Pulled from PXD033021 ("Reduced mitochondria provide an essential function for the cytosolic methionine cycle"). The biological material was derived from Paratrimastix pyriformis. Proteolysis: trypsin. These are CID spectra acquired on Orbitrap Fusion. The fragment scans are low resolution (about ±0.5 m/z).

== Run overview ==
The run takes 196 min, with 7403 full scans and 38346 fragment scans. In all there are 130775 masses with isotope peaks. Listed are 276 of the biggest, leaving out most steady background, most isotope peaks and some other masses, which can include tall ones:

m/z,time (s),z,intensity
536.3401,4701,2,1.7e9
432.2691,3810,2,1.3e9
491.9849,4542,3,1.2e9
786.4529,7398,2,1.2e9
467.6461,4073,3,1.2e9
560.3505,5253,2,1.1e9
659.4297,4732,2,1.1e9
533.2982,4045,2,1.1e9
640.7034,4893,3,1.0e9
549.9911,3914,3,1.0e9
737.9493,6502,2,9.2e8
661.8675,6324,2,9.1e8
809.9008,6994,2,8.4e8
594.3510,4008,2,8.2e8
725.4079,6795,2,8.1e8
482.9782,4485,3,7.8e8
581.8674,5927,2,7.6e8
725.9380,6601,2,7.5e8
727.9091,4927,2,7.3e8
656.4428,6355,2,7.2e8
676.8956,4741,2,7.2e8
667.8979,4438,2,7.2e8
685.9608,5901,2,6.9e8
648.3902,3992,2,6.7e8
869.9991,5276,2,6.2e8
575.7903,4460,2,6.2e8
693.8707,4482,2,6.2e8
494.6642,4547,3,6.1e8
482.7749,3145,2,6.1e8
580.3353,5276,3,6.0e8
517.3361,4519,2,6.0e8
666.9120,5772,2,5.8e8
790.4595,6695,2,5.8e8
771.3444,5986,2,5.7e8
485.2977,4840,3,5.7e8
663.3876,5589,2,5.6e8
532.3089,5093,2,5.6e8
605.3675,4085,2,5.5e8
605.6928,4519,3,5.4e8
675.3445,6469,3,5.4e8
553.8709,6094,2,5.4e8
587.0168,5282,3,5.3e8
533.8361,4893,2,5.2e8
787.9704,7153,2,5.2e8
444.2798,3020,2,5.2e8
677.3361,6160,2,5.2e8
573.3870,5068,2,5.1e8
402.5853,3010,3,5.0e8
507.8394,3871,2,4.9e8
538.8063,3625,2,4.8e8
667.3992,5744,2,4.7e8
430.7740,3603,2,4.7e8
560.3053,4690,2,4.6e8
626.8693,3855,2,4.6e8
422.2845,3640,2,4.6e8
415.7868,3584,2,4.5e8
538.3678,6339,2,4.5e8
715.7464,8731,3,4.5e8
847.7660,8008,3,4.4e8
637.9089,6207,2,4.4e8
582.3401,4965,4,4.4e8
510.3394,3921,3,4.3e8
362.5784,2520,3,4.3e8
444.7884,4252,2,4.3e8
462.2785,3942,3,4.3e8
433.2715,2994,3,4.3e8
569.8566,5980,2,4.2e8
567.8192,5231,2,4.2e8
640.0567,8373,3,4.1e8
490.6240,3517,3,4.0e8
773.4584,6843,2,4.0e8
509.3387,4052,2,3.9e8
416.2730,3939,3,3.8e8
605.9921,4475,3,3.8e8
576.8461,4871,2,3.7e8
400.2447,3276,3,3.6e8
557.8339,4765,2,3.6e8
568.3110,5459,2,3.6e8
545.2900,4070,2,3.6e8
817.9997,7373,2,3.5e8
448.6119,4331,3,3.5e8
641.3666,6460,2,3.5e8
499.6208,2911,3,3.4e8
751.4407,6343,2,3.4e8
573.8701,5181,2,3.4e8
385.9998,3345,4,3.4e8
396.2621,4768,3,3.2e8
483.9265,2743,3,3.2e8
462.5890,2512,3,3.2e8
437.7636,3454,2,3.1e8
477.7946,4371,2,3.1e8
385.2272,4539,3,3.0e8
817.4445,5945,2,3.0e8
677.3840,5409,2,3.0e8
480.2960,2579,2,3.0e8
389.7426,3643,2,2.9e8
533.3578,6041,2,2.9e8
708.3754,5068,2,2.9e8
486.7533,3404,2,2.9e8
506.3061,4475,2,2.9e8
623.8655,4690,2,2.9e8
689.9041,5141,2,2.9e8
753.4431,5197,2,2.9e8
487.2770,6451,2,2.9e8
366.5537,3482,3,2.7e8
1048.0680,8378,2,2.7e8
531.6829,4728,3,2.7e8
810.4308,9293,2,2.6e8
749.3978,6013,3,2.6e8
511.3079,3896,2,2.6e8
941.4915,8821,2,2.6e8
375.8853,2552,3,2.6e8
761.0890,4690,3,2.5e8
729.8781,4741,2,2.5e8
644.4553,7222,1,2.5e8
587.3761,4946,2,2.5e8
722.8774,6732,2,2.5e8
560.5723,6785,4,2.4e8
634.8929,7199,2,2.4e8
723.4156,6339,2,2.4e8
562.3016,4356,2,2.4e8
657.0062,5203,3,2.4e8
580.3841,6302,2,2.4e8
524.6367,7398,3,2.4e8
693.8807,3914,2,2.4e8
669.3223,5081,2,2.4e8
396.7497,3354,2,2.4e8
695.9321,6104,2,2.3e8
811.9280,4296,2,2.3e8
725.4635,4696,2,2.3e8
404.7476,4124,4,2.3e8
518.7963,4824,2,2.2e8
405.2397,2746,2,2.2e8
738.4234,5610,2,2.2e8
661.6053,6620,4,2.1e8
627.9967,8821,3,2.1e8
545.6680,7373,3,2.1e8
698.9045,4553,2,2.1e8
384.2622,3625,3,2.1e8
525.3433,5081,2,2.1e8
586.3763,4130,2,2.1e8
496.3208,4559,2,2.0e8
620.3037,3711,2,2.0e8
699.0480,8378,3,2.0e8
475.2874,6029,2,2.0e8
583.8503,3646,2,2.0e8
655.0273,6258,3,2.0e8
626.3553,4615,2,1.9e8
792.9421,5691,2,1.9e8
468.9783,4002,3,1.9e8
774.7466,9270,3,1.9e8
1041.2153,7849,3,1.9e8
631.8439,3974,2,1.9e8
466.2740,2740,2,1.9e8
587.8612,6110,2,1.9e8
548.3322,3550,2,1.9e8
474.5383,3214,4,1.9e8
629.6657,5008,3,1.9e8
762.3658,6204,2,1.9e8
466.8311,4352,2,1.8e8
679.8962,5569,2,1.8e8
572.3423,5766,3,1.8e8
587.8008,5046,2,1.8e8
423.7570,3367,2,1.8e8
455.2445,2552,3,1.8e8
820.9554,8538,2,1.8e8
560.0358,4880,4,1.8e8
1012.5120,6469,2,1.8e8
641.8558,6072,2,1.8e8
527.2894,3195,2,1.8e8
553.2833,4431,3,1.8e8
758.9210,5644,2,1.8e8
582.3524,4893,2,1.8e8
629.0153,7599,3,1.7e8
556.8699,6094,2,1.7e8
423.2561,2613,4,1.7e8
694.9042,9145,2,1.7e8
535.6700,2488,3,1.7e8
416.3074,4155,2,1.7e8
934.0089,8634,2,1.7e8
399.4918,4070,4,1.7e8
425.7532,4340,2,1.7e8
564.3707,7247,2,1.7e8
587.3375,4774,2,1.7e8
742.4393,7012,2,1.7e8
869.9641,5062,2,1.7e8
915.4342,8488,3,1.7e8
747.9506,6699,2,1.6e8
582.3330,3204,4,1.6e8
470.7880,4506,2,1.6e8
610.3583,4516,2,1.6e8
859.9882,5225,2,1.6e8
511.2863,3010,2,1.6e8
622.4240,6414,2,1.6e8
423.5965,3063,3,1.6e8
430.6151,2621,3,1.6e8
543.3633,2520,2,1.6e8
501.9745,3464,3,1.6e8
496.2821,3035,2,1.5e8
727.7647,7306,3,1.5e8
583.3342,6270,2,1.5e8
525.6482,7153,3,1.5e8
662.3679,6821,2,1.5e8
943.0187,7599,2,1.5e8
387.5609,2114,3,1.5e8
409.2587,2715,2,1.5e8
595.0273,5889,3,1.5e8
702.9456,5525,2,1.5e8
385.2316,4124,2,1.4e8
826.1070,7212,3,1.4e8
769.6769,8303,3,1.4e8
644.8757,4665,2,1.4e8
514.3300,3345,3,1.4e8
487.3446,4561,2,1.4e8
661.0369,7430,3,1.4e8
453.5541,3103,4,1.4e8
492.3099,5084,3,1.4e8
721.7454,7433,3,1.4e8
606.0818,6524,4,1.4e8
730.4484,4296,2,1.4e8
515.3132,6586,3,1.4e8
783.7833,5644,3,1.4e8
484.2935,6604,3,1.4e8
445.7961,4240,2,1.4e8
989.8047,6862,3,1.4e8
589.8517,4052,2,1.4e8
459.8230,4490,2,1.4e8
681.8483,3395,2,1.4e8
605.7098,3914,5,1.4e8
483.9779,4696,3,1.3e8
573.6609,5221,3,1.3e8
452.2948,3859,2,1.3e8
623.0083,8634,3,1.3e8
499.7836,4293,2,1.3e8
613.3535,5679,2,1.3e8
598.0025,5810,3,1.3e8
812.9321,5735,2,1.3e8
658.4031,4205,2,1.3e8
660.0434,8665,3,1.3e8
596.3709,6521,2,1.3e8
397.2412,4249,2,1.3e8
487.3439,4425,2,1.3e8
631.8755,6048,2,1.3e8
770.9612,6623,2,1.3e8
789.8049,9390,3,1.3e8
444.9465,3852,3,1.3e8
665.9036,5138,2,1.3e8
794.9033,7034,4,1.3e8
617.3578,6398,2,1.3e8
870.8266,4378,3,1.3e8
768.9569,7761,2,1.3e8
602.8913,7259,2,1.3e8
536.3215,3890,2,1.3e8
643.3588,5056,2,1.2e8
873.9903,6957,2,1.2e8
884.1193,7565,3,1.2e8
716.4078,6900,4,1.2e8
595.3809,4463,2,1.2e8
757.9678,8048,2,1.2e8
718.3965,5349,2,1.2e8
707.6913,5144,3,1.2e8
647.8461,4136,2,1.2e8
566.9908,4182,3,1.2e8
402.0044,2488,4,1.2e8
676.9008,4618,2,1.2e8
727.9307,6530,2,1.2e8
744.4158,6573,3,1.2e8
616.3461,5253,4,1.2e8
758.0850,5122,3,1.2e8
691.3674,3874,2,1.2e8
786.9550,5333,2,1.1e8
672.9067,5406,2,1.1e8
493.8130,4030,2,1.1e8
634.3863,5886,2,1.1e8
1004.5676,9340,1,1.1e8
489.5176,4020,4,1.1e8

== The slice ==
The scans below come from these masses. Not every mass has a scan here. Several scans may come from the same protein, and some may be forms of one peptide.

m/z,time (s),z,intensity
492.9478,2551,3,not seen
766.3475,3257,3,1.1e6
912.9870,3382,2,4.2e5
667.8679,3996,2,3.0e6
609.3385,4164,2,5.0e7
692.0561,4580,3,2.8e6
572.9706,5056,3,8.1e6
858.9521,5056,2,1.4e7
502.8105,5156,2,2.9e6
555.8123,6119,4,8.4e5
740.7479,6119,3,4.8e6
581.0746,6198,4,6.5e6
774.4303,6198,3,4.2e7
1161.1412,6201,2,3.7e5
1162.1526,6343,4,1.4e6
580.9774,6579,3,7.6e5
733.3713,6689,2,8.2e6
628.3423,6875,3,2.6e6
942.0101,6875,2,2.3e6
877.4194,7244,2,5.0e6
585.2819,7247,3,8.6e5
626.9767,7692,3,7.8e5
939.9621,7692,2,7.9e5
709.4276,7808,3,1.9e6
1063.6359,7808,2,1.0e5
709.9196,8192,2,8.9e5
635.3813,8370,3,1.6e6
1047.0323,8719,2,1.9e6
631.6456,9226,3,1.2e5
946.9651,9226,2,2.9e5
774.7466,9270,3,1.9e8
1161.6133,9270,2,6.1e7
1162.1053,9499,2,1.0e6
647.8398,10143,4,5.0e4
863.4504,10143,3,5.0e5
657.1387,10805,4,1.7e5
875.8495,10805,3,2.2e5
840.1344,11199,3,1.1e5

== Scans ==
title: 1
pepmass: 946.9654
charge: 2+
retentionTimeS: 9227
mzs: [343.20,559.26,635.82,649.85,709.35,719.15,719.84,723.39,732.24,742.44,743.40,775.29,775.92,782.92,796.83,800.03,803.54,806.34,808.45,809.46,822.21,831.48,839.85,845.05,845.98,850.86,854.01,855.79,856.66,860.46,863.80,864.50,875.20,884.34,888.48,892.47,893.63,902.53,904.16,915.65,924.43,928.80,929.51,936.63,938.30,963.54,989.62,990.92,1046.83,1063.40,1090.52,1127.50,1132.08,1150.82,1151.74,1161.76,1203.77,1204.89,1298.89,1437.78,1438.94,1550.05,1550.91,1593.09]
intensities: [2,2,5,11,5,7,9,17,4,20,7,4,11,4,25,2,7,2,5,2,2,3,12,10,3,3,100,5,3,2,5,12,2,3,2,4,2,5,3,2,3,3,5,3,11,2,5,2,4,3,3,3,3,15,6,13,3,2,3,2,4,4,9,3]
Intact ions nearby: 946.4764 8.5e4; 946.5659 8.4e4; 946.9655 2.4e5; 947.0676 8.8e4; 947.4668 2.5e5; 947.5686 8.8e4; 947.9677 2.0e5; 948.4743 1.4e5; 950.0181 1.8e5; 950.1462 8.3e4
Proposed peptide: (tmt)-LSEMLWGDHFFNPA
Reliability: confident, 99%
From: Elongation factor 2 (PAPYR_8680, A0ABQ8UCI6)
Peaks accounted for: 1090.52 (y9), 1203.77 (y10), 1550.91 (y13), 775.92 (y13^2), 559.26 (b3), 803.54 (b5), 989.62 (b6), 1046.83 (b7), 1161.76 (b8), 1298.89 (b9), 649.85 (b9^2), 854.01 (b12^2), 845.05 (b12-18^2), 723.39 (y12-18^2 or b10^2), 938.30 (p-18^2), 1204.89 (y10 M+1)

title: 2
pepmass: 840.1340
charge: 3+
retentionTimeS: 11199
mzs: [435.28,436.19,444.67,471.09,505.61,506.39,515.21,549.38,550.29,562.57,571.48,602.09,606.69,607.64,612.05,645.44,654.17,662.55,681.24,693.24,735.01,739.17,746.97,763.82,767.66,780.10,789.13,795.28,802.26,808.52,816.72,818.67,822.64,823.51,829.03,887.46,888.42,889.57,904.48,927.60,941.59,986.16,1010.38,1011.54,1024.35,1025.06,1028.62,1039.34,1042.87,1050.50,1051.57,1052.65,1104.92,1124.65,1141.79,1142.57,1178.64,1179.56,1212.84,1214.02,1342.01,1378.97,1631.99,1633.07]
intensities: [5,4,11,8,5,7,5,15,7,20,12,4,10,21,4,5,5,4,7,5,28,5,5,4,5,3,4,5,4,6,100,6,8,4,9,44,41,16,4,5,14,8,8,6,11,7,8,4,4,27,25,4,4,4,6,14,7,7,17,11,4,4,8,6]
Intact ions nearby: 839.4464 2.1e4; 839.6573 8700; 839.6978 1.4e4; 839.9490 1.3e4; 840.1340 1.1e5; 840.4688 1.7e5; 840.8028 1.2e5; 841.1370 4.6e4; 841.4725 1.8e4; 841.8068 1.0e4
Proposed peptide: (tmt)-LNELLESLAQQYPQINFLR
Reliability: confident, 99%
From: Epsin (PAPYR_635, A0ABQ8UU48)
Peaks accounted for: 435.28 (y3), 549.38 (y4), 887.46 (y7), 444.67 (y7^2), 1050.50 (y8), 1178.64 (y9), 654.17 (y10^2), 941.59 (b6), 1028.62 (b7), 1141.79 (b8), 571.48 (b8^2), 1212.84 (b9), 606.69 (b9^2), 735.01 (b11^2), 1631.99 (b12), 816.72 (b12^2), 1042.87 (b16^2), 1124.65 (b8-17), 1214.02 (b9 M+1), 1633.07 (b12 M+1)

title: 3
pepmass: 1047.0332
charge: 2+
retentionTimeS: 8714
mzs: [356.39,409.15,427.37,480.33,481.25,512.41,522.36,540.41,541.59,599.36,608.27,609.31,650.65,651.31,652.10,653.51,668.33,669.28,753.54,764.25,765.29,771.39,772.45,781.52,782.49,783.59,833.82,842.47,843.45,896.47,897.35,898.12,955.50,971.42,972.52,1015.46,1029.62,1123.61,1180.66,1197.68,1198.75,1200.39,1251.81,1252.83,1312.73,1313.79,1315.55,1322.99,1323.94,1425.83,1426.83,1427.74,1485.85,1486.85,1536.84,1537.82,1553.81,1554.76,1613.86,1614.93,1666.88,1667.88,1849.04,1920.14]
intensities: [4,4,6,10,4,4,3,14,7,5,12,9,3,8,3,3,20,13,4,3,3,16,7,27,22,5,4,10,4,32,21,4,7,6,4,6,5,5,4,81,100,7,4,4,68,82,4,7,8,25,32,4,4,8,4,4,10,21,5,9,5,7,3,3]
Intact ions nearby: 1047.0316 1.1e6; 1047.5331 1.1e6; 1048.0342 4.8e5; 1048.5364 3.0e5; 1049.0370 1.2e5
Proposed peptide: ALLELQLDPEEAYQSFAR
Reliability: confident, 99%
From: Elongation factor 2 (PAPYR_8680, A0ABQ8UCI6)
Peaks accounted for: 480.33 (y4), 608.27 (y5), 771.39 (y6), 842.47 (y7), 971.42 (y8), 1197.68 (y10), 599.36 (y10^2), 1312.73 (y11), 1425.83 (y12), 1553.81 (y13), 1666.88 (y14), 427.37 (b4), 540.41 (b5), 668.33 (b6), 781.52 (b7), 896.47 (b8), 1251.81 (b11), 1322.99 (b12), 1485.85 (b13), 1613.86 (b14), 1180.66 (y10-17), 1536.84 (y13-17), 409.15 (b4-18), 522.36 (b5-18), 651.31 (b6-17), 512.41 (a5), 481.25 (y4 M+1), 772.45 (y6 M+1), 843.45 (y7 M+1), 897.35 (b8 M+1), 972.52 (y8 M+1), 1537.82 (y13-17 M+1)

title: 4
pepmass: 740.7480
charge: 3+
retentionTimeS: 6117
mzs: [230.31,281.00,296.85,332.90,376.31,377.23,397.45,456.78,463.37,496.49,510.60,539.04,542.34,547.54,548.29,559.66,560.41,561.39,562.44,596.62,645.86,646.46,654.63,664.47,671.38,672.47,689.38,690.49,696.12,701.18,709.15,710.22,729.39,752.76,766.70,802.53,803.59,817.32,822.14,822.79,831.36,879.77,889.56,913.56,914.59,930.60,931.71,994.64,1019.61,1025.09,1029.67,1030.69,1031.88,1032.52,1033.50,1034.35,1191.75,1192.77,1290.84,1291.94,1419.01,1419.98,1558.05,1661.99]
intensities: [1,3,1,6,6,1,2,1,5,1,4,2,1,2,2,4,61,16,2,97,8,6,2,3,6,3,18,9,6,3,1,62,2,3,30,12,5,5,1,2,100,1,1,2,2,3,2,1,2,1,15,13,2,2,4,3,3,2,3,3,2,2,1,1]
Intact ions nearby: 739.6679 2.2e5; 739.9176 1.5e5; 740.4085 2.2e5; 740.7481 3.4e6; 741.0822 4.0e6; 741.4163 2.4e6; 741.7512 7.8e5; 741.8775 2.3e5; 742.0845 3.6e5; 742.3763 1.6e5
Proposed peptide: (tmt)-YRDELLGDVQIEPSK(tmt)
Reliability: confident, 99%
From: Elongation factor 2 (PAPYR_8680, A0ABQ8UCI6)
Peaks accounted for: 376.31 (y1), 463.37 (y2), 560.41 (y3), 281.00 (y3^2), 689.38 (y4), 802.53 (y5), 930.60 (y6), 1029.67 (y7), 664.47 (b3), 332.90 (b3^2), 397.45 (b4^2), 1019.61 (b6), 510.60 (b6^2), 1191.75 (b8), 596.62 (b8^2), 1290.84 (b9), 645.86 (b9^2), 710.22 (b10^2), 766.70 (b11^2), 831.36 (b12^2), 671.38 (y4-18), 377.23 (y1 M+1), 561.39 (y3 M+1), 690.49 (y4 M+1), 803.59 (y5 M+1), 1192.77 (b8 M+1), 1291.94 (b9 M+1)

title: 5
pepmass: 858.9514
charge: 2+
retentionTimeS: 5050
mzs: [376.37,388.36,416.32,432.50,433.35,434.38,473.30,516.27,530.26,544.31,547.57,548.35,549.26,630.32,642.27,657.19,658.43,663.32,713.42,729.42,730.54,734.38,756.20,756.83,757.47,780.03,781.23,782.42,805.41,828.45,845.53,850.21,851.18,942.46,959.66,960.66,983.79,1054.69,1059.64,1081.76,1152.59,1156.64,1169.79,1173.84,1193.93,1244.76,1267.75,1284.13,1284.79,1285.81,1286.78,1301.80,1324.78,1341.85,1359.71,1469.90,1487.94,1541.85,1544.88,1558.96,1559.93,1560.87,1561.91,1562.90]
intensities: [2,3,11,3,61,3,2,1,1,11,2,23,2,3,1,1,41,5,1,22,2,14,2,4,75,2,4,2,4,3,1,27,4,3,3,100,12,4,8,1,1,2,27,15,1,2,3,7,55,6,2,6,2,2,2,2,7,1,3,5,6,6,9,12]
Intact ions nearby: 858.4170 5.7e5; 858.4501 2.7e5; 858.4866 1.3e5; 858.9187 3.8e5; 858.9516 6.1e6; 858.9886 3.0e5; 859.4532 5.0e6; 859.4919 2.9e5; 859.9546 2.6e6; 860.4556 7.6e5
Proposed peptide: (tmt)-WQNVPEADDGK(tmt)
Reliability: confident, 99%
From: Elongation factor 2 (PAPYR_8680, A0ABQ8UCI6)
Peaks accounted for: 376.37 (y1), 433.35 (y2), 548.35 (y3), 663.32 (y4), 734.38 (y5), 432.50 (y6^2), 960.66 (y7), 1059.64 (y8), 1173.84 (y9), 1301.80 (y10), 416.32 (b1), 544.31 (b2), 658.43 (b3), 757.47 (b4), 983.79 (b6), 1054.69 (b7), 1169.79 (b8), 1284.79 (b9), 942.46 (y7-18), 1267.75 (b9-17), 1324.78 (b10-17), 388.36 (a1), 630.32 (a3), 729.42 (a4), 850.21 (p-18^2), 434.38 (y2 M+1), 549.26 (y3 M+1), 1285.81 (b9 M+1)

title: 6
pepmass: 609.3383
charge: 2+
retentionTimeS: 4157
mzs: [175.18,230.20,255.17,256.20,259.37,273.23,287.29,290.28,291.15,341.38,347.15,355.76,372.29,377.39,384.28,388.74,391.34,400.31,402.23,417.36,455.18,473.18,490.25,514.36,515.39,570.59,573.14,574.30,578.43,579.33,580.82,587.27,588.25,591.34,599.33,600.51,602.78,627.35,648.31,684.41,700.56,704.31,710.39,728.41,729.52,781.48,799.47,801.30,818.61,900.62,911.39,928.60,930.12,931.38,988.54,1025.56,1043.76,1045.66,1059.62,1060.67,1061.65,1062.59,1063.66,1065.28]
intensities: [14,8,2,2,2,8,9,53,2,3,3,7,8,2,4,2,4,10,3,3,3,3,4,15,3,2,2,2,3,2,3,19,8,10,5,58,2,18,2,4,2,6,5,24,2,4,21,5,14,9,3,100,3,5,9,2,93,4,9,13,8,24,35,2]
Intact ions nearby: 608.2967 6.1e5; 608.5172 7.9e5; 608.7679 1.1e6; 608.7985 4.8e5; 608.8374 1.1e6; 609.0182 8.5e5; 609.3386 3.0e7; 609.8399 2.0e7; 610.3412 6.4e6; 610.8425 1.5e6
Proposed peptide: (tmt)-GINLTAEDR
Reliability: confident, 99%
From: Elongation factor 2 (PAPYR_8680, A0ABQ8UCI6)
Peaks accounted for: 175.18 (y1), 290.28 (y2), 490.25 (y4), 591.34 (y5), 704.31 (y6), 818.61 (y7), 287.29 (b1), 400.31 (b2), 514.36 (b3), 627.35 (b4), 728.41 (b5), 799.47 (b6), 928.60 (b7), 1043.76 (b8), 273.23 (y2-17), 402.23 (y3-17), 473.18 (y4-17), 574.30 (y5-17), 710.39 (b5-18), 781.48 (b6-18), 1025.56 (b8-18), 372.29 (a2), 700.56 (a5), 900.62 (a7), 600.51 (p-18^2), 515.39 (b3 M+1), 729.52 (b5 M+1)

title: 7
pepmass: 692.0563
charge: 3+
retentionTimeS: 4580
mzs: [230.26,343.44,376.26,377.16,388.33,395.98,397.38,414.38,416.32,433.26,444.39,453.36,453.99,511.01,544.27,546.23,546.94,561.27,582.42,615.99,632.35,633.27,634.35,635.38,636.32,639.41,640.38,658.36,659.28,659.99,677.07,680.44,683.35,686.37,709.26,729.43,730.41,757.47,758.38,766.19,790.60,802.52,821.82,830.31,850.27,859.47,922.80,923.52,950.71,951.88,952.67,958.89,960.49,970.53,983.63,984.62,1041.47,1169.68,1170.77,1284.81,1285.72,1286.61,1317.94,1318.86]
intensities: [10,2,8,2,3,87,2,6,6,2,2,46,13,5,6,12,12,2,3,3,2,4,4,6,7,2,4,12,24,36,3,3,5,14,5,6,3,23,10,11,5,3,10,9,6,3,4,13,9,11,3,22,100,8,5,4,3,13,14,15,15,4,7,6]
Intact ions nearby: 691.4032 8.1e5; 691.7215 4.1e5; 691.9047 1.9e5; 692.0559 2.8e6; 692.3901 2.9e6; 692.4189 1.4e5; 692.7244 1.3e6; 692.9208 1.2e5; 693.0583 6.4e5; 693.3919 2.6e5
Against scan 5, the neutral mass is about 357.26 Da heavier. The peaks in common include scan 5's b1, b2, b3, b4, b6, b8, b9 and y1. Moved by the same mass: that scan's y2 to 790.60 (y3 here), y7 to 1317.94 (y8 here).
Proposed peptide: (tmt)-WQNVPEADDGK(tmt)K(tmt)
Reliability: confident, 99%
From: Elongation factor 2 (PAPYR_8680, A0ABQ8UCI6)
Peaks accounted for: 376.26 (y1), 790.60 (y3), 395.98 (y3^2), 453.36 (y4^2), 546.23 (y6^2), 1317.94 (y8), 659.28 (y8^2), 766.19 (y10^2), 830.31 (y11^2), 416.32 (b1), 544.27 (b2), 658.36 (b3), 757.47 (b4), 983.63 (b6), 1169.68 (b8), 1284.81 (b9), 850.27 (b11^2), 640.38 (b3-18), 388.33 (a1), 686.37 (p-18^3), 377.16 (y1 M+1), 758.38 (b4 M+1), 1285.72 (b9 M+1), 1318.86 (y8 M+1)

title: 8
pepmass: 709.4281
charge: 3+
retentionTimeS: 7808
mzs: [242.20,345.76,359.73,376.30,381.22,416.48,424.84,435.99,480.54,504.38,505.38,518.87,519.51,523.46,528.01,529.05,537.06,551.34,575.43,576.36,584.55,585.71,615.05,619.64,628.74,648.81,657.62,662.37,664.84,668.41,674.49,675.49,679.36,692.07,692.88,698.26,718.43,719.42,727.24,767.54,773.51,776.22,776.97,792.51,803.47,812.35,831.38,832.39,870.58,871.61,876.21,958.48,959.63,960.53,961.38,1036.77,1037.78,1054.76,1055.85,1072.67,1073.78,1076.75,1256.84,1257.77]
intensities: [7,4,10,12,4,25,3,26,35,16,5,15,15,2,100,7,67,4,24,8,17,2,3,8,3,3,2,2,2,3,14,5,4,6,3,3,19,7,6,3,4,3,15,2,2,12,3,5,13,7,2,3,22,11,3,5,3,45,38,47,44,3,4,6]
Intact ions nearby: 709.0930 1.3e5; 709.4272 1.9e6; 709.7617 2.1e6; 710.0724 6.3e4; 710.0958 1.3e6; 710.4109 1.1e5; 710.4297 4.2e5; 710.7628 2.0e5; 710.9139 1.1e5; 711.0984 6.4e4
Proposed peptide: (tmt)-EM(ox)IVLQLPSPVVAQK(tmt)
Reliability: confident, 99%
From: Elongation factor 2 (PAPYR_8680, A0ABQ8UCI6)
Peaks accounted for: 376.30 (y1), 504.38 (y2), 575.43 (y3), 674.49 (y4), 773.51 (y5), 870.58 (y6), 435.99 (y6^2), 1054.76 (y8), 528.01 (y8^2), 584.55 (y9^2), 718.43 (b4), 359.73 (b4^2), 831.38 (b5), 416.48 (b5^2), 959.63 (b6), 480.54 (b6^2), 1072.67 (b7), 537.06 (b7^2), 1256.84 (b9), 812.35 (b13^2), 518.87 (y8-18^2), 668.41 (b10-18^2), 767.54 (b12-18^2), 505.38 (y2 M+1), 675.49 (y4 M+1), 719.42 (b4 M+1), 871.61 (y6 M+1), 960.53 (b6 M+1), 1055.85 (y8 M+1)

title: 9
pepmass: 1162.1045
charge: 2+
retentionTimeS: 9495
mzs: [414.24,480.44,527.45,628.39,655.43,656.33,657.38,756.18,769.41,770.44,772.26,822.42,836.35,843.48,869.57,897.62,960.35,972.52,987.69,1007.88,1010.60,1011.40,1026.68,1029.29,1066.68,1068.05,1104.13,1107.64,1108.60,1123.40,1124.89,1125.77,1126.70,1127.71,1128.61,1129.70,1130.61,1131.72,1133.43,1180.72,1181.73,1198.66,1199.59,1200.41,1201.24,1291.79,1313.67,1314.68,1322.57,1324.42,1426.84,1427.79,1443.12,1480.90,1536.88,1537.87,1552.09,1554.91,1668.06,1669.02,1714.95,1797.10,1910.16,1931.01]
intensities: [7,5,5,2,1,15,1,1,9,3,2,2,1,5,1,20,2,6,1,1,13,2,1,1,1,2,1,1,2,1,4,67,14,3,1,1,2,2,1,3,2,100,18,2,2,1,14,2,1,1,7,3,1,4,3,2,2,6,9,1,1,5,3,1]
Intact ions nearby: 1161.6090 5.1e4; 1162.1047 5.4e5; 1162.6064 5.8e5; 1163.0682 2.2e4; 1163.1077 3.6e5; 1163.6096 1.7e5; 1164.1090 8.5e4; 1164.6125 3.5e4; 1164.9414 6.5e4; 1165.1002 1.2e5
Proposed peptide: (tmt)-ALLELQLDPEEAYQ(deam)SFAR
Reliability: confident, 98%
From: Elongation factor 2 (PAPYR_8680, A0ABQ8UCI6)
Peaks accounted for: 480.44 (y4), 772.26 (y6), 843.48 (y7), 972.52 (y8), 1198.66 (y10), 1313.67 (y11), 1426.84 (y12), 1554.91 (y13), 1668.06 (y14), 1797.10 (y15), 1910.16 (y16), 414.24 (b2), 527.45 (b3), 656.33 (b4), 769.41 (b5), 897.62 (b6), 1010.60 (b7), 1125.77 (b8), 1480.90 (b11), 1714.95 (b13), 1180.72 (y10-18), 1536.88 (y13-18), 1108.60 (b8-17), 657.38 (b4 M+1), 770.44 (b5 M+1), 1126.70 (b8 M+1), 1199.59 (y10 M+1), 1314.68 (y11 M+1), 1427.79 (y12 M+1), 1669.02 (y14 M+1)

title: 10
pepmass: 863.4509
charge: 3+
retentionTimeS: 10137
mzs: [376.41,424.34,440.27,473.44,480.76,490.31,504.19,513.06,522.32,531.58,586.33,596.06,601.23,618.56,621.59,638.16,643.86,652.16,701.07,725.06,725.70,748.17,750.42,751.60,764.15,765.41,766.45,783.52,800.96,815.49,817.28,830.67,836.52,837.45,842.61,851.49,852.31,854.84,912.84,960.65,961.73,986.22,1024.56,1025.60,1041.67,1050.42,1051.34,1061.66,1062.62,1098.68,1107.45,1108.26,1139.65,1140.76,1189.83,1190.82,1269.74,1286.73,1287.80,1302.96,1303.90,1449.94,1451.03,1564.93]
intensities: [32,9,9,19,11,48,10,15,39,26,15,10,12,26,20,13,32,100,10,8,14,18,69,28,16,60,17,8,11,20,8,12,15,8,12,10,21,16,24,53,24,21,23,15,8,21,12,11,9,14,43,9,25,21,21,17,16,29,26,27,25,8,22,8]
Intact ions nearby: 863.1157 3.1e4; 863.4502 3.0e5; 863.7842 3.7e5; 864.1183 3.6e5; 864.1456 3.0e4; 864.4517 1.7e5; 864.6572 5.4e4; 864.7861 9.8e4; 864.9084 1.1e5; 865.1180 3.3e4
Proposed peptide: (tmt)-FIMEPITQIFDC(cam)VM(ox)QNK(tmt)
Reliability: confident, 99%
From: Elongation factor 2 (PAPYR_8680, A0ABQ8UCI6)
Peaks accounted for: 376.41 (y1), 618.56 (y3), 765.41 (y4), 1024.56 (y6), 513.06 (y6^2), 1139.65 (y7), 1286.73 (y8), 643.86 (y8^2), 621.59 (b3), 750.42 (b4), 960.65 (b6), 1061.66 (b7), 1189.83 (b8), 1302.96 (b9), 652.16 (b9^2), 1449.94 (b10), 725.70 (b10^2), 1564.93 (b11), 912.84 (b13^2), 986.22 (b14^2), 1107.45 (b16^2), 473.44 (y2-17 or b2-17), 490.31 (y2 or b2), 1050.42 (y15^2 or b15^2), 751.60 (b4 M+1), 766.45 (y4 M+1), 961.73 (b6 M+1), 1025.60 (y6 M+1), 1062.62 (b7 M+1), 1140.76 (y7 M+1), 1190.82 (b8 M+1), 1287.80 (y8 M+1), 1303.90 (b9 M+1)

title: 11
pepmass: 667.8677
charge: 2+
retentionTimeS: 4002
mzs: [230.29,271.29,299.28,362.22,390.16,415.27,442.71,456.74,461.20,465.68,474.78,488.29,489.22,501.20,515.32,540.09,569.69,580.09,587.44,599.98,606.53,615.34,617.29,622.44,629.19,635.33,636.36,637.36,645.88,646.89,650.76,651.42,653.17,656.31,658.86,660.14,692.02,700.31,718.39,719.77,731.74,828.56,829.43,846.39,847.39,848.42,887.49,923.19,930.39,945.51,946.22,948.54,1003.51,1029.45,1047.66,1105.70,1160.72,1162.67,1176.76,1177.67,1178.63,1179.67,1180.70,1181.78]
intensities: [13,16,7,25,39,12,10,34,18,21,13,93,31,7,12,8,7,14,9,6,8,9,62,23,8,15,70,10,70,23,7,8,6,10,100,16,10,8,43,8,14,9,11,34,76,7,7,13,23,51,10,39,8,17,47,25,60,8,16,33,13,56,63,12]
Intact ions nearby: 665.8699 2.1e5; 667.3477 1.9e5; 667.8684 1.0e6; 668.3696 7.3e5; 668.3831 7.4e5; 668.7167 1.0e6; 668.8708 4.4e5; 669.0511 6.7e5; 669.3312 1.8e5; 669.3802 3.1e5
Proposed peptide: (tmt)-C(cam)VQTETVLR
Reliability: confident, 99%
From: Elongation factor 2 (PAPYR_8680, A0ABQ8UCI6)
Peaks accounted for: 488.29 (y4), 718.39 (y6), 846.39 (y7), 945.51 (y8), 390.16 (b1), 847.39 (b5), 948.54 (b6), 1160.72 (b8), 700.31 (b4-18), 930.39 (b6-18), 1029.45 (b7-18), 362.22 (a1), 461.20 (a2), 617.29 (y5 or b3), 829.43 (b5-18 or y7-17), 658.86 (p-18^2), 848.42 (b5 M+1)

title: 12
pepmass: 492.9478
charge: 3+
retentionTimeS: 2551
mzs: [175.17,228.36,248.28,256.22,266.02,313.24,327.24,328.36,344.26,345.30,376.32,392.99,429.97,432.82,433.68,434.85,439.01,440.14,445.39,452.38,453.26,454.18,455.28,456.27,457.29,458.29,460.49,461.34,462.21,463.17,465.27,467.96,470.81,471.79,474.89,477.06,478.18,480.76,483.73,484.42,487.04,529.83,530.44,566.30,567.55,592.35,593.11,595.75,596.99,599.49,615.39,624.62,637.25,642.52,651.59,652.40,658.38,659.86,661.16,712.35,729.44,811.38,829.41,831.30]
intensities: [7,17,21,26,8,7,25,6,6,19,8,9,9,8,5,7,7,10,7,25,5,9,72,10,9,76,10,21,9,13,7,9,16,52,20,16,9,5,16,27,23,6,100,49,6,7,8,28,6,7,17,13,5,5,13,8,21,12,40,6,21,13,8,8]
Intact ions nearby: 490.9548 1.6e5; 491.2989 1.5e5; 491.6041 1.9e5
Proposed peptide: unidentified

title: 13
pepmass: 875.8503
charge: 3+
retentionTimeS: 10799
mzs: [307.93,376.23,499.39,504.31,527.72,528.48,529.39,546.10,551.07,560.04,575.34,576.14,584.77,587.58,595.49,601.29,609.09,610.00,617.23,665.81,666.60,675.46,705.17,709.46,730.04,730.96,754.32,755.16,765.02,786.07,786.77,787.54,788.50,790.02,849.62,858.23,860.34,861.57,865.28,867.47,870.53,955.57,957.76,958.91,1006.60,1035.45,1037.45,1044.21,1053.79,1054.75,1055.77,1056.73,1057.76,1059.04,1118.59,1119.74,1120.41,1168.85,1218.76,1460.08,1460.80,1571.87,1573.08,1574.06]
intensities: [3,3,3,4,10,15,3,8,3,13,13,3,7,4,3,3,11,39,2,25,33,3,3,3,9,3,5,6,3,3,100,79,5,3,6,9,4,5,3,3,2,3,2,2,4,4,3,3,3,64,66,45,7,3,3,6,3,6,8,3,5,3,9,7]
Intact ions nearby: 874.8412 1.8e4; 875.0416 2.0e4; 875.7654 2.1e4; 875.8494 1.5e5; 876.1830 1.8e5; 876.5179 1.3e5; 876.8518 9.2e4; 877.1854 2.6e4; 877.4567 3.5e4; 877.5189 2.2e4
Compared with scan 8, this peptide measures about 499.27 Da heavier. Recurring here: that scan's y1, y2, y3, y6, y8 and y8^2. Shifted by that mass, divided by the ion's charge: that scan's b5^2 to 665.81 (b10^2 here), b6^2 to 730.04 (b11^2 here), b7 to 1571.87 (b12 here), b7^2 to 786.77 (b12^2 here).
Proposed peptide: (tmt)-ADSLLEM(ox)IVLQLPSPVVAQK(tmt)
Reliability: fairly confident, 90%
From: Elongation factor 2 (PAPYR_8680, A0ABQ8UCI6)
Peaks accounted for: 376.23 (y1), 504.31 (y2), 575.34 (y3), 870.53 (y6), 957.76 (y7), 1054.75 (y8), 527.72 (y8^2), 705.17 (y11^2), 858.23 (b6), 1118.59 (b8), 560.04 (b8^2), 665.81 (b10^2), 730.04 (b11^2), 1571.87 (b12), 786.77 (b12^2)

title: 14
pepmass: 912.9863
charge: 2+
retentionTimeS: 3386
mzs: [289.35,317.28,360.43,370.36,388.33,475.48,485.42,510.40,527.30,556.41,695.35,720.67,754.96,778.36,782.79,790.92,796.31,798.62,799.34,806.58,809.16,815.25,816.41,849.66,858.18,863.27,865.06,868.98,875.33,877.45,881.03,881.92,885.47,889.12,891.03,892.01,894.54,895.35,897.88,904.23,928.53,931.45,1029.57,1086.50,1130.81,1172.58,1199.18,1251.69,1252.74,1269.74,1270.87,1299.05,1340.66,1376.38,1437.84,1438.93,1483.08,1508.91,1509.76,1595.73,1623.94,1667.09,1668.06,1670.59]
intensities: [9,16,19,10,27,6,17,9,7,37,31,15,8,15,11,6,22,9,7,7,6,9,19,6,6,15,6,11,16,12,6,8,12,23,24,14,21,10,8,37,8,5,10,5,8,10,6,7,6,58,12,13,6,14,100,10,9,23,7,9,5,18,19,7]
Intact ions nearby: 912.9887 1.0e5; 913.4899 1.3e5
Proposed peptide: (tmt)-SAPAPSSTTTPAPSPAR
Reliability: confident, 99%
From: Epsin (PAPYR_635, A0ABQ8UU48)
Peaks accounted for: 527.30 (y5), 695.35 (y7), 1172.58 (y12), 1269.74 (y13), 1340.66 (y14), 1437.84 (y15), 1508.91 (y16), 754.96 (y16^2), 317.28 (b1), 388.33 (b2), 485.42 (b3), 556.41 (b4), 928.53 (b8), 1029.57 (b9), 1130.81 (b10), 510.40 (y5-17), 1251.69 (y13-18), 370.36 (b2-18), 289.35 (a1), 360.43 (a2), 904.23 (p-18^2), 1270.87 (y13 M+1), 1438.93 (y15 M+1), 1509.76 (y16 M+1)

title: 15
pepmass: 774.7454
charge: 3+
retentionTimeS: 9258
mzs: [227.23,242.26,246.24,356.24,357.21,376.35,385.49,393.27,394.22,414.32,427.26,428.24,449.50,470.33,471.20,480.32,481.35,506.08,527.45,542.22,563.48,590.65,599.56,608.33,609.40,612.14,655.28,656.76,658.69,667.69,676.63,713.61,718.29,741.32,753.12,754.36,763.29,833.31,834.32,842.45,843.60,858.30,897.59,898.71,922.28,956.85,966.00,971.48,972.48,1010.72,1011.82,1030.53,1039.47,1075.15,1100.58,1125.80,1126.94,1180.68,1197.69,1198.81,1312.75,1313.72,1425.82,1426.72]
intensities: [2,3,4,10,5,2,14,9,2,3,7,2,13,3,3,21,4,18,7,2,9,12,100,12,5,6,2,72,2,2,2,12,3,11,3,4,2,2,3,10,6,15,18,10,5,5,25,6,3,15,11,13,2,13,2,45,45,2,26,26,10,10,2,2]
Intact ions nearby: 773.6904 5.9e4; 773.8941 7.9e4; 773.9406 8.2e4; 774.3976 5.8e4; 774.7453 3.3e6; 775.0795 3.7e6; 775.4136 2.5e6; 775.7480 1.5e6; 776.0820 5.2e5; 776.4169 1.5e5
Relative to scan 3, the neutral mass is about 229.16 Da heavier. Recurring here: scan 3's y4, y5, y7, y8, y10, y10^2, y11 and y12. Moved by the same mass: scan 3's b6 to 897.59, b7 to 1010.72, b8 to 1125.80.
Proposed peptide: (tmt)-ALLELQLDPEEAYQSFAR
Reliability: confident, 99%
From: Elongation factor 2 (PAPYR_8680, A0ABQ8UCI6)
Peaks accounted for: 246.24 (y2), 393.27 (y3), 480.32 (y4), 608.33 (y5), 842.45 (y7), 971.48 (y8), 1100.58 (y9), 1197.69 (y10), 599.56 (y10^2), 1312.75 (y11), 656.76 (y11^2), 1425.82 (y12), 713.61 (y12^2), 834.32 (y14^2), 414.32 (b2), 527.45 (b3), 385.49 (b5^2), 897.59 (b6), 449.50 (b6^2), 1010.72 (b7), 506.08 (b7^2), 1125.80 (b8), 563.48 (b8^2), 612.14 (b9^2), 741.32 (b11^2), 858.30 (b13^2), 922.28 (b14^2), 966.00 (b15^2), 754.36 (y6-17), 1180.68 (y10-17), 667.69 (b10-18^2), 394.22 (y3 M+1), 481.35 (y4 M+1), 609.40 (y5 M+1), 843.60 (y7 M+1), 972.48 (y8 M+1), 1313.72 (y11 M+1), 1426.72 (y12 M+1)

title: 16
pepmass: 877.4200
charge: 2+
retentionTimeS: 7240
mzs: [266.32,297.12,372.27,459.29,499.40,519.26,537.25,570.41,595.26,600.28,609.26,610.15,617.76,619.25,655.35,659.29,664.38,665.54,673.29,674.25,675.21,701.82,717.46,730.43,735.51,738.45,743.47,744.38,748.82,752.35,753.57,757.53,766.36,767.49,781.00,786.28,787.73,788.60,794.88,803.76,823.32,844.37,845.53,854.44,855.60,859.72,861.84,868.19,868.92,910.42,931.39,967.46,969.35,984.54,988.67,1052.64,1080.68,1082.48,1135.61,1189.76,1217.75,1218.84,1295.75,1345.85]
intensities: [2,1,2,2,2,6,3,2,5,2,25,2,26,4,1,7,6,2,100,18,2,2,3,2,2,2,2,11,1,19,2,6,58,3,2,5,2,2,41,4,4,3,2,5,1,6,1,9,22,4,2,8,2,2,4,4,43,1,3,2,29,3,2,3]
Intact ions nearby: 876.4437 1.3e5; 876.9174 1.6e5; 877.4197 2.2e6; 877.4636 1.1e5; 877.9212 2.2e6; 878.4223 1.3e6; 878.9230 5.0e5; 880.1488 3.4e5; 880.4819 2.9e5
Proposed peptide: (tmt)-GTAC(cam)FGSGLHQWGF
Reliability: confident, 99%
From: Elongation factor 2 (PAPYR_8680, A0ABQ8UCI6)
Peaks accounted for: 537.25 (y4), 844.37 (y7), 1135.61 (y10), 459.29 (b3), 619.25 (b4), 766.36 (b5), 823.32 (b6), 910.42 (b7), 967.46 (b8), 1080.68 (b9), 1217.75 (b10), 609.26 (b10^2), 1345.85 (b11), 673.29 (b11^2), 794.88 (b13^2), 519.26 (y4-18), 1052.64 (a9), 868.19 (p-18^2), 767.49 (b5 M+1), 1218.84 (b10 M+1)

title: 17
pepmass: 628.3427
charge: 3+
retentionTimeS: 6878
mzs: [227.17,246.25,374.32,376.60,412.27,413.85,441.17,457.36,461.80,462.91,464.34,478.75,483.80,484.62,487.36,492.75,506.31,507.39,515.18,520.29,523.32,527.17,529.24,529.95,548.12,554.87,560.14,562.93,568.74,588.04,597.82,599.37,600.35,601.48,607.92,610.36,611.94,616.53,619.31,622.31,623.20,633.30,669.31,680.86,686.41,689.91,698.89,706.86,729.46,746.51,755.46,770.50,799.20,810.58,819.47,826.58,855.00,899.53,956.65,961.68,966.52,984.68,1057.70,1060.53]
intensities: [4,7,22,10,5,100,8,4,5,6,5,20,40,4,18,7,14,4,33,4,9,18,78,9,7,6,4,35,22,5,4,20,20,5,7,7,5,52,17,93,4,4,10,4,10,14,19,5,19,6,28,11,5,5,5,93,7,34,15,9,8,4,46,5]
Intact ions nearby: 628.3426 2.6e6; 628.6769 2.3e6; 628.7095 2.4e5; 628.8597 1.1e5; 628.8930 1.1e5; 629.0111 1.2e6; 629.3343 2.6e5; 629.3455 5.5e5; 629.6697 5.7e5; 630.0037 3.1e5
Proposed peptide: (tmt)-LYYTEGTPELLQAR
Reliability: confident, 99%
From: Pre-mRNA processing factor 4 (PRP4)-like domain-containing protein (PAPYR_10437, A0ABQ8UBS9)
Peaks accounted for: 246.25 (y2), 374.32 (y3), 487.36 (y4), 729.46 (y6), 826.58 (y7), 413.85 (y7^2), 464.34 (y8^2), 984.68 (y9), 492.75 (y9^2), 607.92 (y11^2), 506.31 (b2), 669.31 (b3), 770.50 (b4), 899.53 (b5), 956.65 (b6), 1057.70 (b7), 529.24 (b7^2), 698.89 (b10^2), 755.46 (b11^2), 819.47 (b12^2), 855.00 (b13^2), 483.80 (y9-18^2), 520.29 (b7-18^2), 746.51 (b11-18^2), 810.58 (b12-18^2), 622.31 (p-18^3), 507.39 (b2 M+1)

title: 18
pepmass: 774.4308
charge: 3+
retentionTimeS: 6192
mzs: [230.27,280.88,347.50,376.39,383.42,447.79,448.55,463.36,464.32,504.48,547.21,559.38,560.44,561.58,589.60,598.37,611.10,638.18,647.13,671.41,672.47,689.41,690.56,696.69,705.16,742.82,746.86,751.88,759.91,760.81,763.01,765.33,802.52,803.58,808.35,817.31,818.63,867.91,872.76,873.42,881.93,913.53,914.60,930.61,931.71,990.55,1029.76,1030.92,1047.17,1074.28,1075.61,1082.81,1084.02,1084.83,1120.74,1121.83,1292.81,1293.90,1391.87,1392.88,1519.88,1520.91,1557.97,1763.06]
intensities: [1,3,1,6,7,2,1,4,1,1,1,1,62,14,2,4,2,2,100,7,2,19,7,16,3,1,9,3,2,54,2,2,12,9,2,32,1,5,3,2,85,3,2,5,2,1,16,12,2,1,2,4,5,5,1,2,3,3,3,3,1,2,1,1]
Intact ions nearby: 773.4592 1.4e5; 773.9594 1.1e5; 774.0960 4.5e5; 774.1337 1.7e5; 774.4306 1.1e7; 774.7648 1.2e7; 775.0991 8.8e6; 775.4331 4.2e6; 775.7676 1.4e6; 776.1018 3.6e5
Against scan 4, this peptide measures about 101.05 Da heavier. The peaks in common include scan 4's y1, y2, y3, y3^2, y4, y5, y6 and y7. Shifted by that mass, divided by the ion's charge: scan 4's b3^2 to 383.42 (b4^2 here), b8 to 1292.81 (b9 here), b8^2 to 647.13 (b9^2 here), b9 to 1391.87 (b10 here), b9^2 to 696.69 (b10^2 here).
Proposed peptide: (tmt)-TYRDELLGDVQIEPSK(tmt)
Reliability: confident, 99%
From: Elongation factor 2 (PAPYR_8680, A0ABQ8UCI6)
Peaks accounted for: 376.39 (y1), 463.36 (y2), 560.44 (y3), 280.88 (y3^2), 689.41 (y4), 802.52 (y5), 930.61 (y6), 1029.76 (y7), 383.42 (b4^2), 1292.81 (b9), 647.13 (b9^2), 1391.87 (b10), 696.69 (b10^2), 1519.88 (b11), 760.81 (b11^2), 817.31 (b12^2), 881.93 (b13^2), 671.41 (y4-18), 913.53 (y6-17), 464.32 (y2 M+1), 561.58 (y3 M+1), 690.56 (y4 M+1), 914.60 (y6-17 M+1), 931.71 (y6 M+1), 1030.92 (y7 M+1), 1392.88 (b10 M+1)

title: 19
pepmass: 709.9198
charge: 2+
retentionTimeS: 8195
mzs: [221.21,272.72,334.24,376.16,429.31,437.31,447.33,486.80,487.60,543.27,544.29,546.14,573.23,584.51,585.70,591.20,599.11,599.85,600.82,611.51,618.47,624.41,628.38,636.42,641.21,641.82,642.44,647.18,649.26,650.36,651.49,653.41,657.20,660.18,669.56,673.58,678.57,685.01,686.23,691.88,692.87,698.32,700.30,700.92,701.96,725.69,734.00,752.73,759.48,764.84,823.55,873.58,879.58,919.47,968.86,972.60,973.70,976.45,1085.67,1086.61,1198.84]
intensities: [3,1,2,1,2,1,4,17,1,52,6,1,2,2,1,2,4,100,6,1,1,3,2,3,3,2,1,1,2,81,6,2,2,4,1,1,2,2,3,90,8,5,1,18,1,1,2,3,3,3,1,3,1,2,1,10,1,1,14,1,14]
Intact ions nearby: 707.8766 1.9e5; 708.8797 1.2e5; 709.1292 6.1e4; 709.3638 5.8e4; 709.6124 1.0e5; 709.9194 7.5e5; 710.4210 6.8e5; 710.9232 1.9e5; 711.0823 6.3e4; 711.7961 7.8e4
Proposed peptide: (tmt)-TIESVNVLITT
Reliability: fairly confident, 90%
From: Elongation factor 2 (PAPYR_8680, A0ABQ8UCI6)
Peaks accounted for: 221.21 (y2), 334.24 (y3), 447.33 (y4), 873.58 (b6), 972.60 (b7), 1085.67 (b8), 1198.84 (b9), 700.92 (p-18^2), 973.70 (b7 M+1), 1086.61 (b8 M+1)

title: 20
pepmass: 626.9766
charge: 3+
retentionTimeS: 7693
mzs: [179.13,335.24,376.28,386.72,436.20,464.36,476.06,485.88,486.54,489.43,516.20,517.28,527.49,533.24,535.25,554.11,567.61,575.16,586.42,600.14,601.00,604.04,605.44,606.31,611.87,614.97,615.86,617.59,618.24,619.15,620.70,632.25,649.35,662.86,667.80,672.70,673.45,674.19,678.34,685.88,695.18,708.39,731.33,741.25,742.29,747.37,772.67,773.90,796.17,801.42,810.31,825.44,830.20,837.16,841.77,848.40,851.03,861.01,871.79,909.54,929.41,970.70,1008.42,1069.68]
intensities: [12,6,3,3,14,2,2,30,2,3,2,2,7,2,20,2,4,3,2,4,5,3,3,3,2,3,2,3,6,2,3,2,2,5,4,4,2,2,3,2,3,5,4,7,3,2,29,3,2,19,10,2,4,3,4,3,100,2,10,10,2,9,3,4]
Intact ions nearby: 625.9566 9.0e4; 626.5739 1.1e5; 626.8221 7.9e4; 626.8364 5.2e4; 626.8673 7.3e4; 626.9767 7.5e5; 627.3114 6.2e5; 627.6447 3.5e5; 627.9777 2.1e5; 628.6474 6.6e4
Proposed peptide: (tmt)-VTDGAVVVVDC(cam)AEGVC(cam)
Reliability: confident, 99%
From: Elongation factor 2 (PAPYR_8680, A0ABQ8UCI6)
Peaks accounted for: 179.13 (y1), 335.24 (y3), 464.36 (y4), 535.25 (y5), 810.31 (y7), 909.54 (y8), 1008.42 (y9), 772.67 (b6), 871.79 (b7), 436.20 (b7^2), 970.70 (b8), 485.88 (b8^2), 1069.68 (b9), 801.42 (b14^2), 851.03 (b15^2)

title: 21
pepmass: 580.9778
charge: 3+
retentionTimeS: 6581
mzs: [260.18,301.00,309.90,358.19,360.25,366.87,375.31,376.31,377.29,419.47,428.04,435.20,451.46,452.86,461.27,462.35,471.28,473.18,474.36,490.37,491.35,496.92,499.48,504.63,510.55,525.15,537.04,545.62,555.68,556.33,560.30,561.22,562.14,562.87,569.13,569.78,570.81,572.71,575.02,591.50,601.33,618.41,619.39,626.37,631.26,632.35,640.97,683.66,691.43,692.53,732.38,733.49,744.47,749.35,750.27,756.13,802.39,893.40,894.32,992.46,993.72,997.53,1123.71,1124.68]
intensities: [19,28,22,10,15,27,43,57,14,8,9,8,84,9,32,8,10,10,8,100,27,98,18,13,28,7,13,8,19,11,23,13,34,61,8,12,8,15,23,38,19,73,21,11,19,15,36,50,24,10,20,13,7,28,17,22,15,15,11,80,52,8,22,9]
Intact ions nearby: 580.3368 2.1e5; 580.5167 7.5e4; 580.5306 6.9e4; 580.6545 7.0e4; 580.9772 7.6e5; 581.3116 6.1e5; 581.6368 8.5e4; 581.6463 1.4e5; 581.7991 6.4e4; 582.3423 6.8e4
Proposed peptide: (tmt)-QIFDC(cam)VMQNK(tmt)
Reliability: confident, 99%
From: Elongation factor 2 (PAPYR_8680, A0ABQ8UCI6)
Peaks accounted for: 376.31 (y1), 490.37 (y2), 749.35 (y4), 375.31 (y4^2), 358.19 (b1), 471.28 (b2), 893.40 (b5), 992.46 (b6), 496.92 (b6^2), 626.37 (b8^2), 683.66 (b9^2), 732.38 (y4-17), 309.90 (y3^2 or b3^2), 562.14 (y7^2 or b7^2), 601.33 (y3-17 or b3-17), 618.41 (y3 or b3), 1123.71 (y7 or b7), 575.02 (p-18^3), 377.29 (y1 M+1), 491.35 (y2 M+1), 750.27 (y4 M+1), 894.32 (b5 M+1)

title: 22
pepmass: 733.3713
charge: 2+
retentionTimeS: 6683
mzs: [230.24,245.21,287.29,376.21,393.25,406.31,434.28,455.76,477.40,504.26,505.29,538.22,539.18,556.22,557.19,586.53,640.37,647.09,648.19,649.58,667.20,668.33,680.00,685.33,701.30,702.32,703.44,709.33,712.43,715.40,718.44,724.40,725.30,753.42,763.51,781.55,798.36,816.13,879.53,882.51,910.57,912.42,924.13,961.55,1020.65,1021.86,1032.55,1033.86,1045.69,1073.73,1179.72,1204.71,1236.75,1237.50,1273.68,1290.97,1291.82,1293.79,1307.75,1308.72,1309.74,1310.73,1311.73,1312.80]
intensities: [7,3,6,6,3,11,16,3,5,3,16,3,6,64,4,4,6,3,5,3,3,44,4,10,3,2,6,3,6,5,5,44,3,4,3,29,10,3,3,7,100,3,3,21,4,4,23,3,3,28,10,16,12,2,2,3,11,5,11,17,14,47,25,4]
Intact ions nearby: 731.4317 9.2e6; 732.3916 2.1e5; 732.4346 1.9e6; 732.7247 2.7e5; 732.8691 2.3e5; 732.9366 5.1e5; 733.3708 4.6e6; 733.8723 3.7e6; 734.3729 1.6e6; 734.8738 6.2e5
Proposed peptide: (tmt)-GFAYIEYMSR
Reliability: confident, 99%
From: Epsin (PAPYR_635, A0ABQ8UU48)
Peaks accounted for: 393.25 (y3), 556.22 (y4), 685.33 (y5), 798.36 (y6), 961.55 (y7), 1032.55 (y8), 1179.72 (y9), 287.29 (b1), 434.28 (b2), 505.29 (b3), 668.33 (b4), 781.55 (b5), 910.57 (b6), 1073.73 (b7), 1204.71 (b8), 1291.82 (b9), 245.21 (y2-17), 376.21 (y3-17), 763.51 (b5-18), 1273.68 (b9-18), 406.31 (a2), 477.40 (a3), 640.37 (a4), 1045.69 (a7), 724.40 (p-18^2), 557.19 (y4 M+1)

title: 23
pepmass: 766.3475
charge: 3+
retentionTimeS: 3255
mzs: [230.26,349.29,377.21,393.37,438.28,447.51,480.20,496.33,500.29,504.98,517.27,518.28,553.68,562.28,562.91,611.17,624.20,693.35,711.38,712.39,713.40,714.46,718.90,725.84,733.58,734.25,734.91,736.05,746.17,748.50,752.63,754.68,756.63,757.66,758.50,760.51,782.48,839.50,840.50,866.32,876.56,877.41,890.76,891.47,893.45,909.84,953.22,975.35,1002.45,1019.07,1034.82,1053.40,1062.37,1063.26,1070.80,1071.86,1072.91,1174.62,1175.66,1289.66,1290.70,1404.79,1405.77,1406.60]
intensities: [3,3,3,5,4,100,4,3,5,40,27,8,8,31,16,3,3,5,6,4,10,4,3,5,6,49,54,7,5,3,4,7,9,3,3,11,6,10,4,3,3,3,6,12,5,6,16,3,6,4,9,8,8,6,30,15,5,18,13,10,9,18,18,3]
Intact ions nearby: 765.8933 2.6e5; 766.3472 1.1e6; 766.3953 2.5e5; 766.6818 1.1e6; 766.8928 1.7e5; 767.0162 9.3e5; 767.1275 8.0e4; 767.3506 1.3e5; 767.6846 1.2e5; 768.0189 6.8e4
Proposed peptide: (tmt)-YSSGSAGYGDDDYGRPASSR
Reliability: confident, 99%
From: Epsin (PAPYR_635, A0ABQ8UU48)
Peaks accounted for: 349.29 (y3), 517.27 (y5), 893.45 (y8), 447.51 (y8^2), 504.98 (y9^2), 562.28 (y10^2), 758.50 (y14^2), 953.22 (y19^2), 393.37 (b1), 711.38 (b5), 782.48 (b6), 839.50 (b7), 1002.45 (b8), 1174.62 (b10), 1289.66 (b11), 1404.79 (b12), 1062.37 (b19^2), 713.40 (y7-17), 876.56 (y8-17), 1053.40 (b19-18^2 or b19-17^2), 760.51 (p-18^3), 518.28 (y5 M+1), 714.46 (y7-17 M+1), 840.50 (b7 M+1), 1175.66 (b10 M+1), 1290.70 (b11 M+1), 1405.77 (b12 M+1)

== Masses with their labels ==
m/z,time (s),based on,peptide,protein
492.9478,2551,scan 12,unlabelled,-
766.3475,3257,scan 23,(tmt)-YSSGSAGYGDDDYGRPASSR,Epsin (A0ABQ8UU48)
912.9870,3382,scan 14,(tmt)-SAPAPSSTTTPAPSPAR,Epsin (A0ABQ8UU48)
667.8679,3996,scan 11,(tmt)-C(cam)VQTETVLR,Elongation factor 2 (A0ABQ8UCI6)
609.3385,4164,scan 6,(tmt)-GINLTAEDR,Elongation factor 2 (A0ABQ8UCI6)
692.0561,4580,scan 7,(tmt)-WQNVPEADDGK(tmt)K(tmt),Elongation factor 2 (A0ABQ8UCI6)
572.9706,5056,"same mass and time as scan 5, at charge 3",(tmt)-WQNVPEADDGK(tmt),Elongation factor 2 (A0ABQ8UCI6)
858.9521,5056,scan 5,(tmt)-WQNVPEADDGK(tmt),Elongation factor 2 (A0ABQ8UCI6)
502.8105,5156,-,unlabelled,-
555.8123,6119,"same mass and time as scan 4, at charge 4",(tmt)-YRDELLGDVQIEPSK(tmt),Elongation factor 2 (A0ABQ8UCI6)
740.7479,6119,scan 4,(tmt)-YRDELLGDVQIEPSK(tmt),Elongation factor 2 (A0ABQ8UCI6)
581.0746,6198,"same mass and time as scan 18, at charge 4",(tmt)-TYRDELLGDVQIEPSK(tmt),Elongation factor 2 (A0ABQ8UCI6)
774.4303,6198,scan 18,(tmt)-TYRDELLGDVQIEPSK(tmt),Elongation factor 2 (A0ABQ8UCI6)
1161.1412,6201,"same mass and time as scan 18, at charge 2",(tmt)-TYRDELLGDVQIEPSK(tmt),Elongation factor 2 (A0ABQ8UCI6)
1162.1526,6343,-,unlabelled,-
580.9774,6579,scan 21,(tmt)-QIFDC(cam)VMQNK(tmt),Elongation factor 2 (A0ABQ8UCI6)
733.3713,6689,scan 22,(tmt)-GFAYIEYMSR,Epsin (A0ABQ8UU48)
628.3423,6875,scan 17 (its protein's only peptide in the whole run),(tmt)-LYYTEGTPELLQAR,Pre-mRNA processing factor 4 (PRP4)-like domain-containing protein (A0ABQ8UBS9) (rests on one peptide)
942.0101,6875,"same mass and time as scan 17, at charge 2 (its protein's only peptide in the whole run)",(tmt)-LYYTEGTPELLQAR,Pre-mRNA processing factor 4 (PRP4)-like domain-containing protein (A0ABQ8UBS9) (rests on one peptide)
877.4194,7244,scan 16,(tmt)-GTAC(cam)FGSGLHQWGF,Elongation factor 2 (A0ABQ8UCI6)
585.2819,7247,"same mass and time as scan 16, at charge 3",(tmt)-GTAC(cam)FGSGLHQWGF,Elongation factor 2 (A0ABQ8UCI6)
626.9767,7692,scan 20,(tmt)-VTDGAVVVVDC(cam)AEGVC(cam),Elongation factor 2 (A0ABQ8UCI6)
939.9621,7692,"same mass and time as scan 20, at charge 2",(tmt)-VTDGAVVVVDC(cam)AEGVC(cam),Elongation factor 2 (A0ABQ8UCI6)
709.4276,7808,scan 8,(tmt)-EM(ox)IVLQLPSPVVAQK(tmt),Elongation factor 2 (A0ABQ8UCI6)
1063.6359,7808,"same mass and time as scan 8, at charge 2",(tmt)-EM(ox)IVLQLPSPVVAQK(tmt),Elongation factor 2 (A0ABQ8UCI6)
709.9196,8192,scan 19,(tmt)-TIESVNVLITT,Elongation factor 2 (A0ABQ8UCI6)
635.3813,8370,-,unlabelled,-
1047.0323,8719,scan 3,ALLELQLDPEEAYQSFAR,Elongation factor 2 (A0ABQ8UCI6)
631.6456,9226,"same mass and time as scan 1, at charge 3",(tmt)-LSEMLWGDHFFNPA,Elongation factor 2 (A0ABQ8UCI6)
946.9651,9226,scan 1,(tmt)-LSEMLWGDHFFNPA,Elongation factor 2 (A0ABQ8UCI6)
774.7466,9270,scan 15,(tmt)-ALLELQLDPEEAYQSFAR,Elongation factor 2 (A0ABQ8UCI6)
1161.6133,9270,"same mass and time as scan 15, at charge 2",(tmt)-ALLELQLDPEEAYQSFAR,Elongation factor 2 (A0ABQ8UCI6)
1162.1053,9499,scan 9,(tmt)-ALLELQLDPEEAYQ(deam)SFAR,Elongation factor 2 (A0ABQ8UCI6)
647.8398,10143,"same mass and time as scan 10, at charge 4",(tmt)-FIMEPITQIFDC(cam)VM(ox)QNK(tmt),Elongation factor 2 (A0ABQ8UCI6)
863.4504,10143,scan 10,(tmt)-FIMEPITQIFDC(cam)VM(ox)QNK(tmt),Elongation factor 2 (A0ABQ8UCI6)
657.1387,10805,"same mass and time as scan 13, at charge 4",(tmt)-ADSLLEM(ox)IVLQLPSPVVAQK(tmt),Elongation factor 2 (A0ABQ8UCI6)
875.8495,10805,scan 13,(tmt)-ADSLLEM(ox)IVLQLPSPVVAQK(tmt),Elongation factor 2 (A0ABQ8UCI6)
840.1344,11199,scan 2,(tmt)-LNELLESLAQQYPQINFLR,Epsin (A0ABQ8UU48)

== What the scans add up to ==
- Scans 1, 3, 4, 5, 6, 7, 8, 9, 10, 11, 13, 15, 16, 18, 19, 20 and 21: 15 peptides of Elongation factor 2 (PAPYR_8680, A0ABQ8UCI6). These scans cover residues 182-205, 224-281, 301-314, 318-329, 337-353, 365-373 and 392-411 of its 902 residues.
- Scans 2, 14, 22 and 23: 4 peptides of Epsin (PAPYR_635, A0ABQ8UU48). These scans cover residues 316-335, 401-417, 650-659 and 893-911 of its 1087 residues.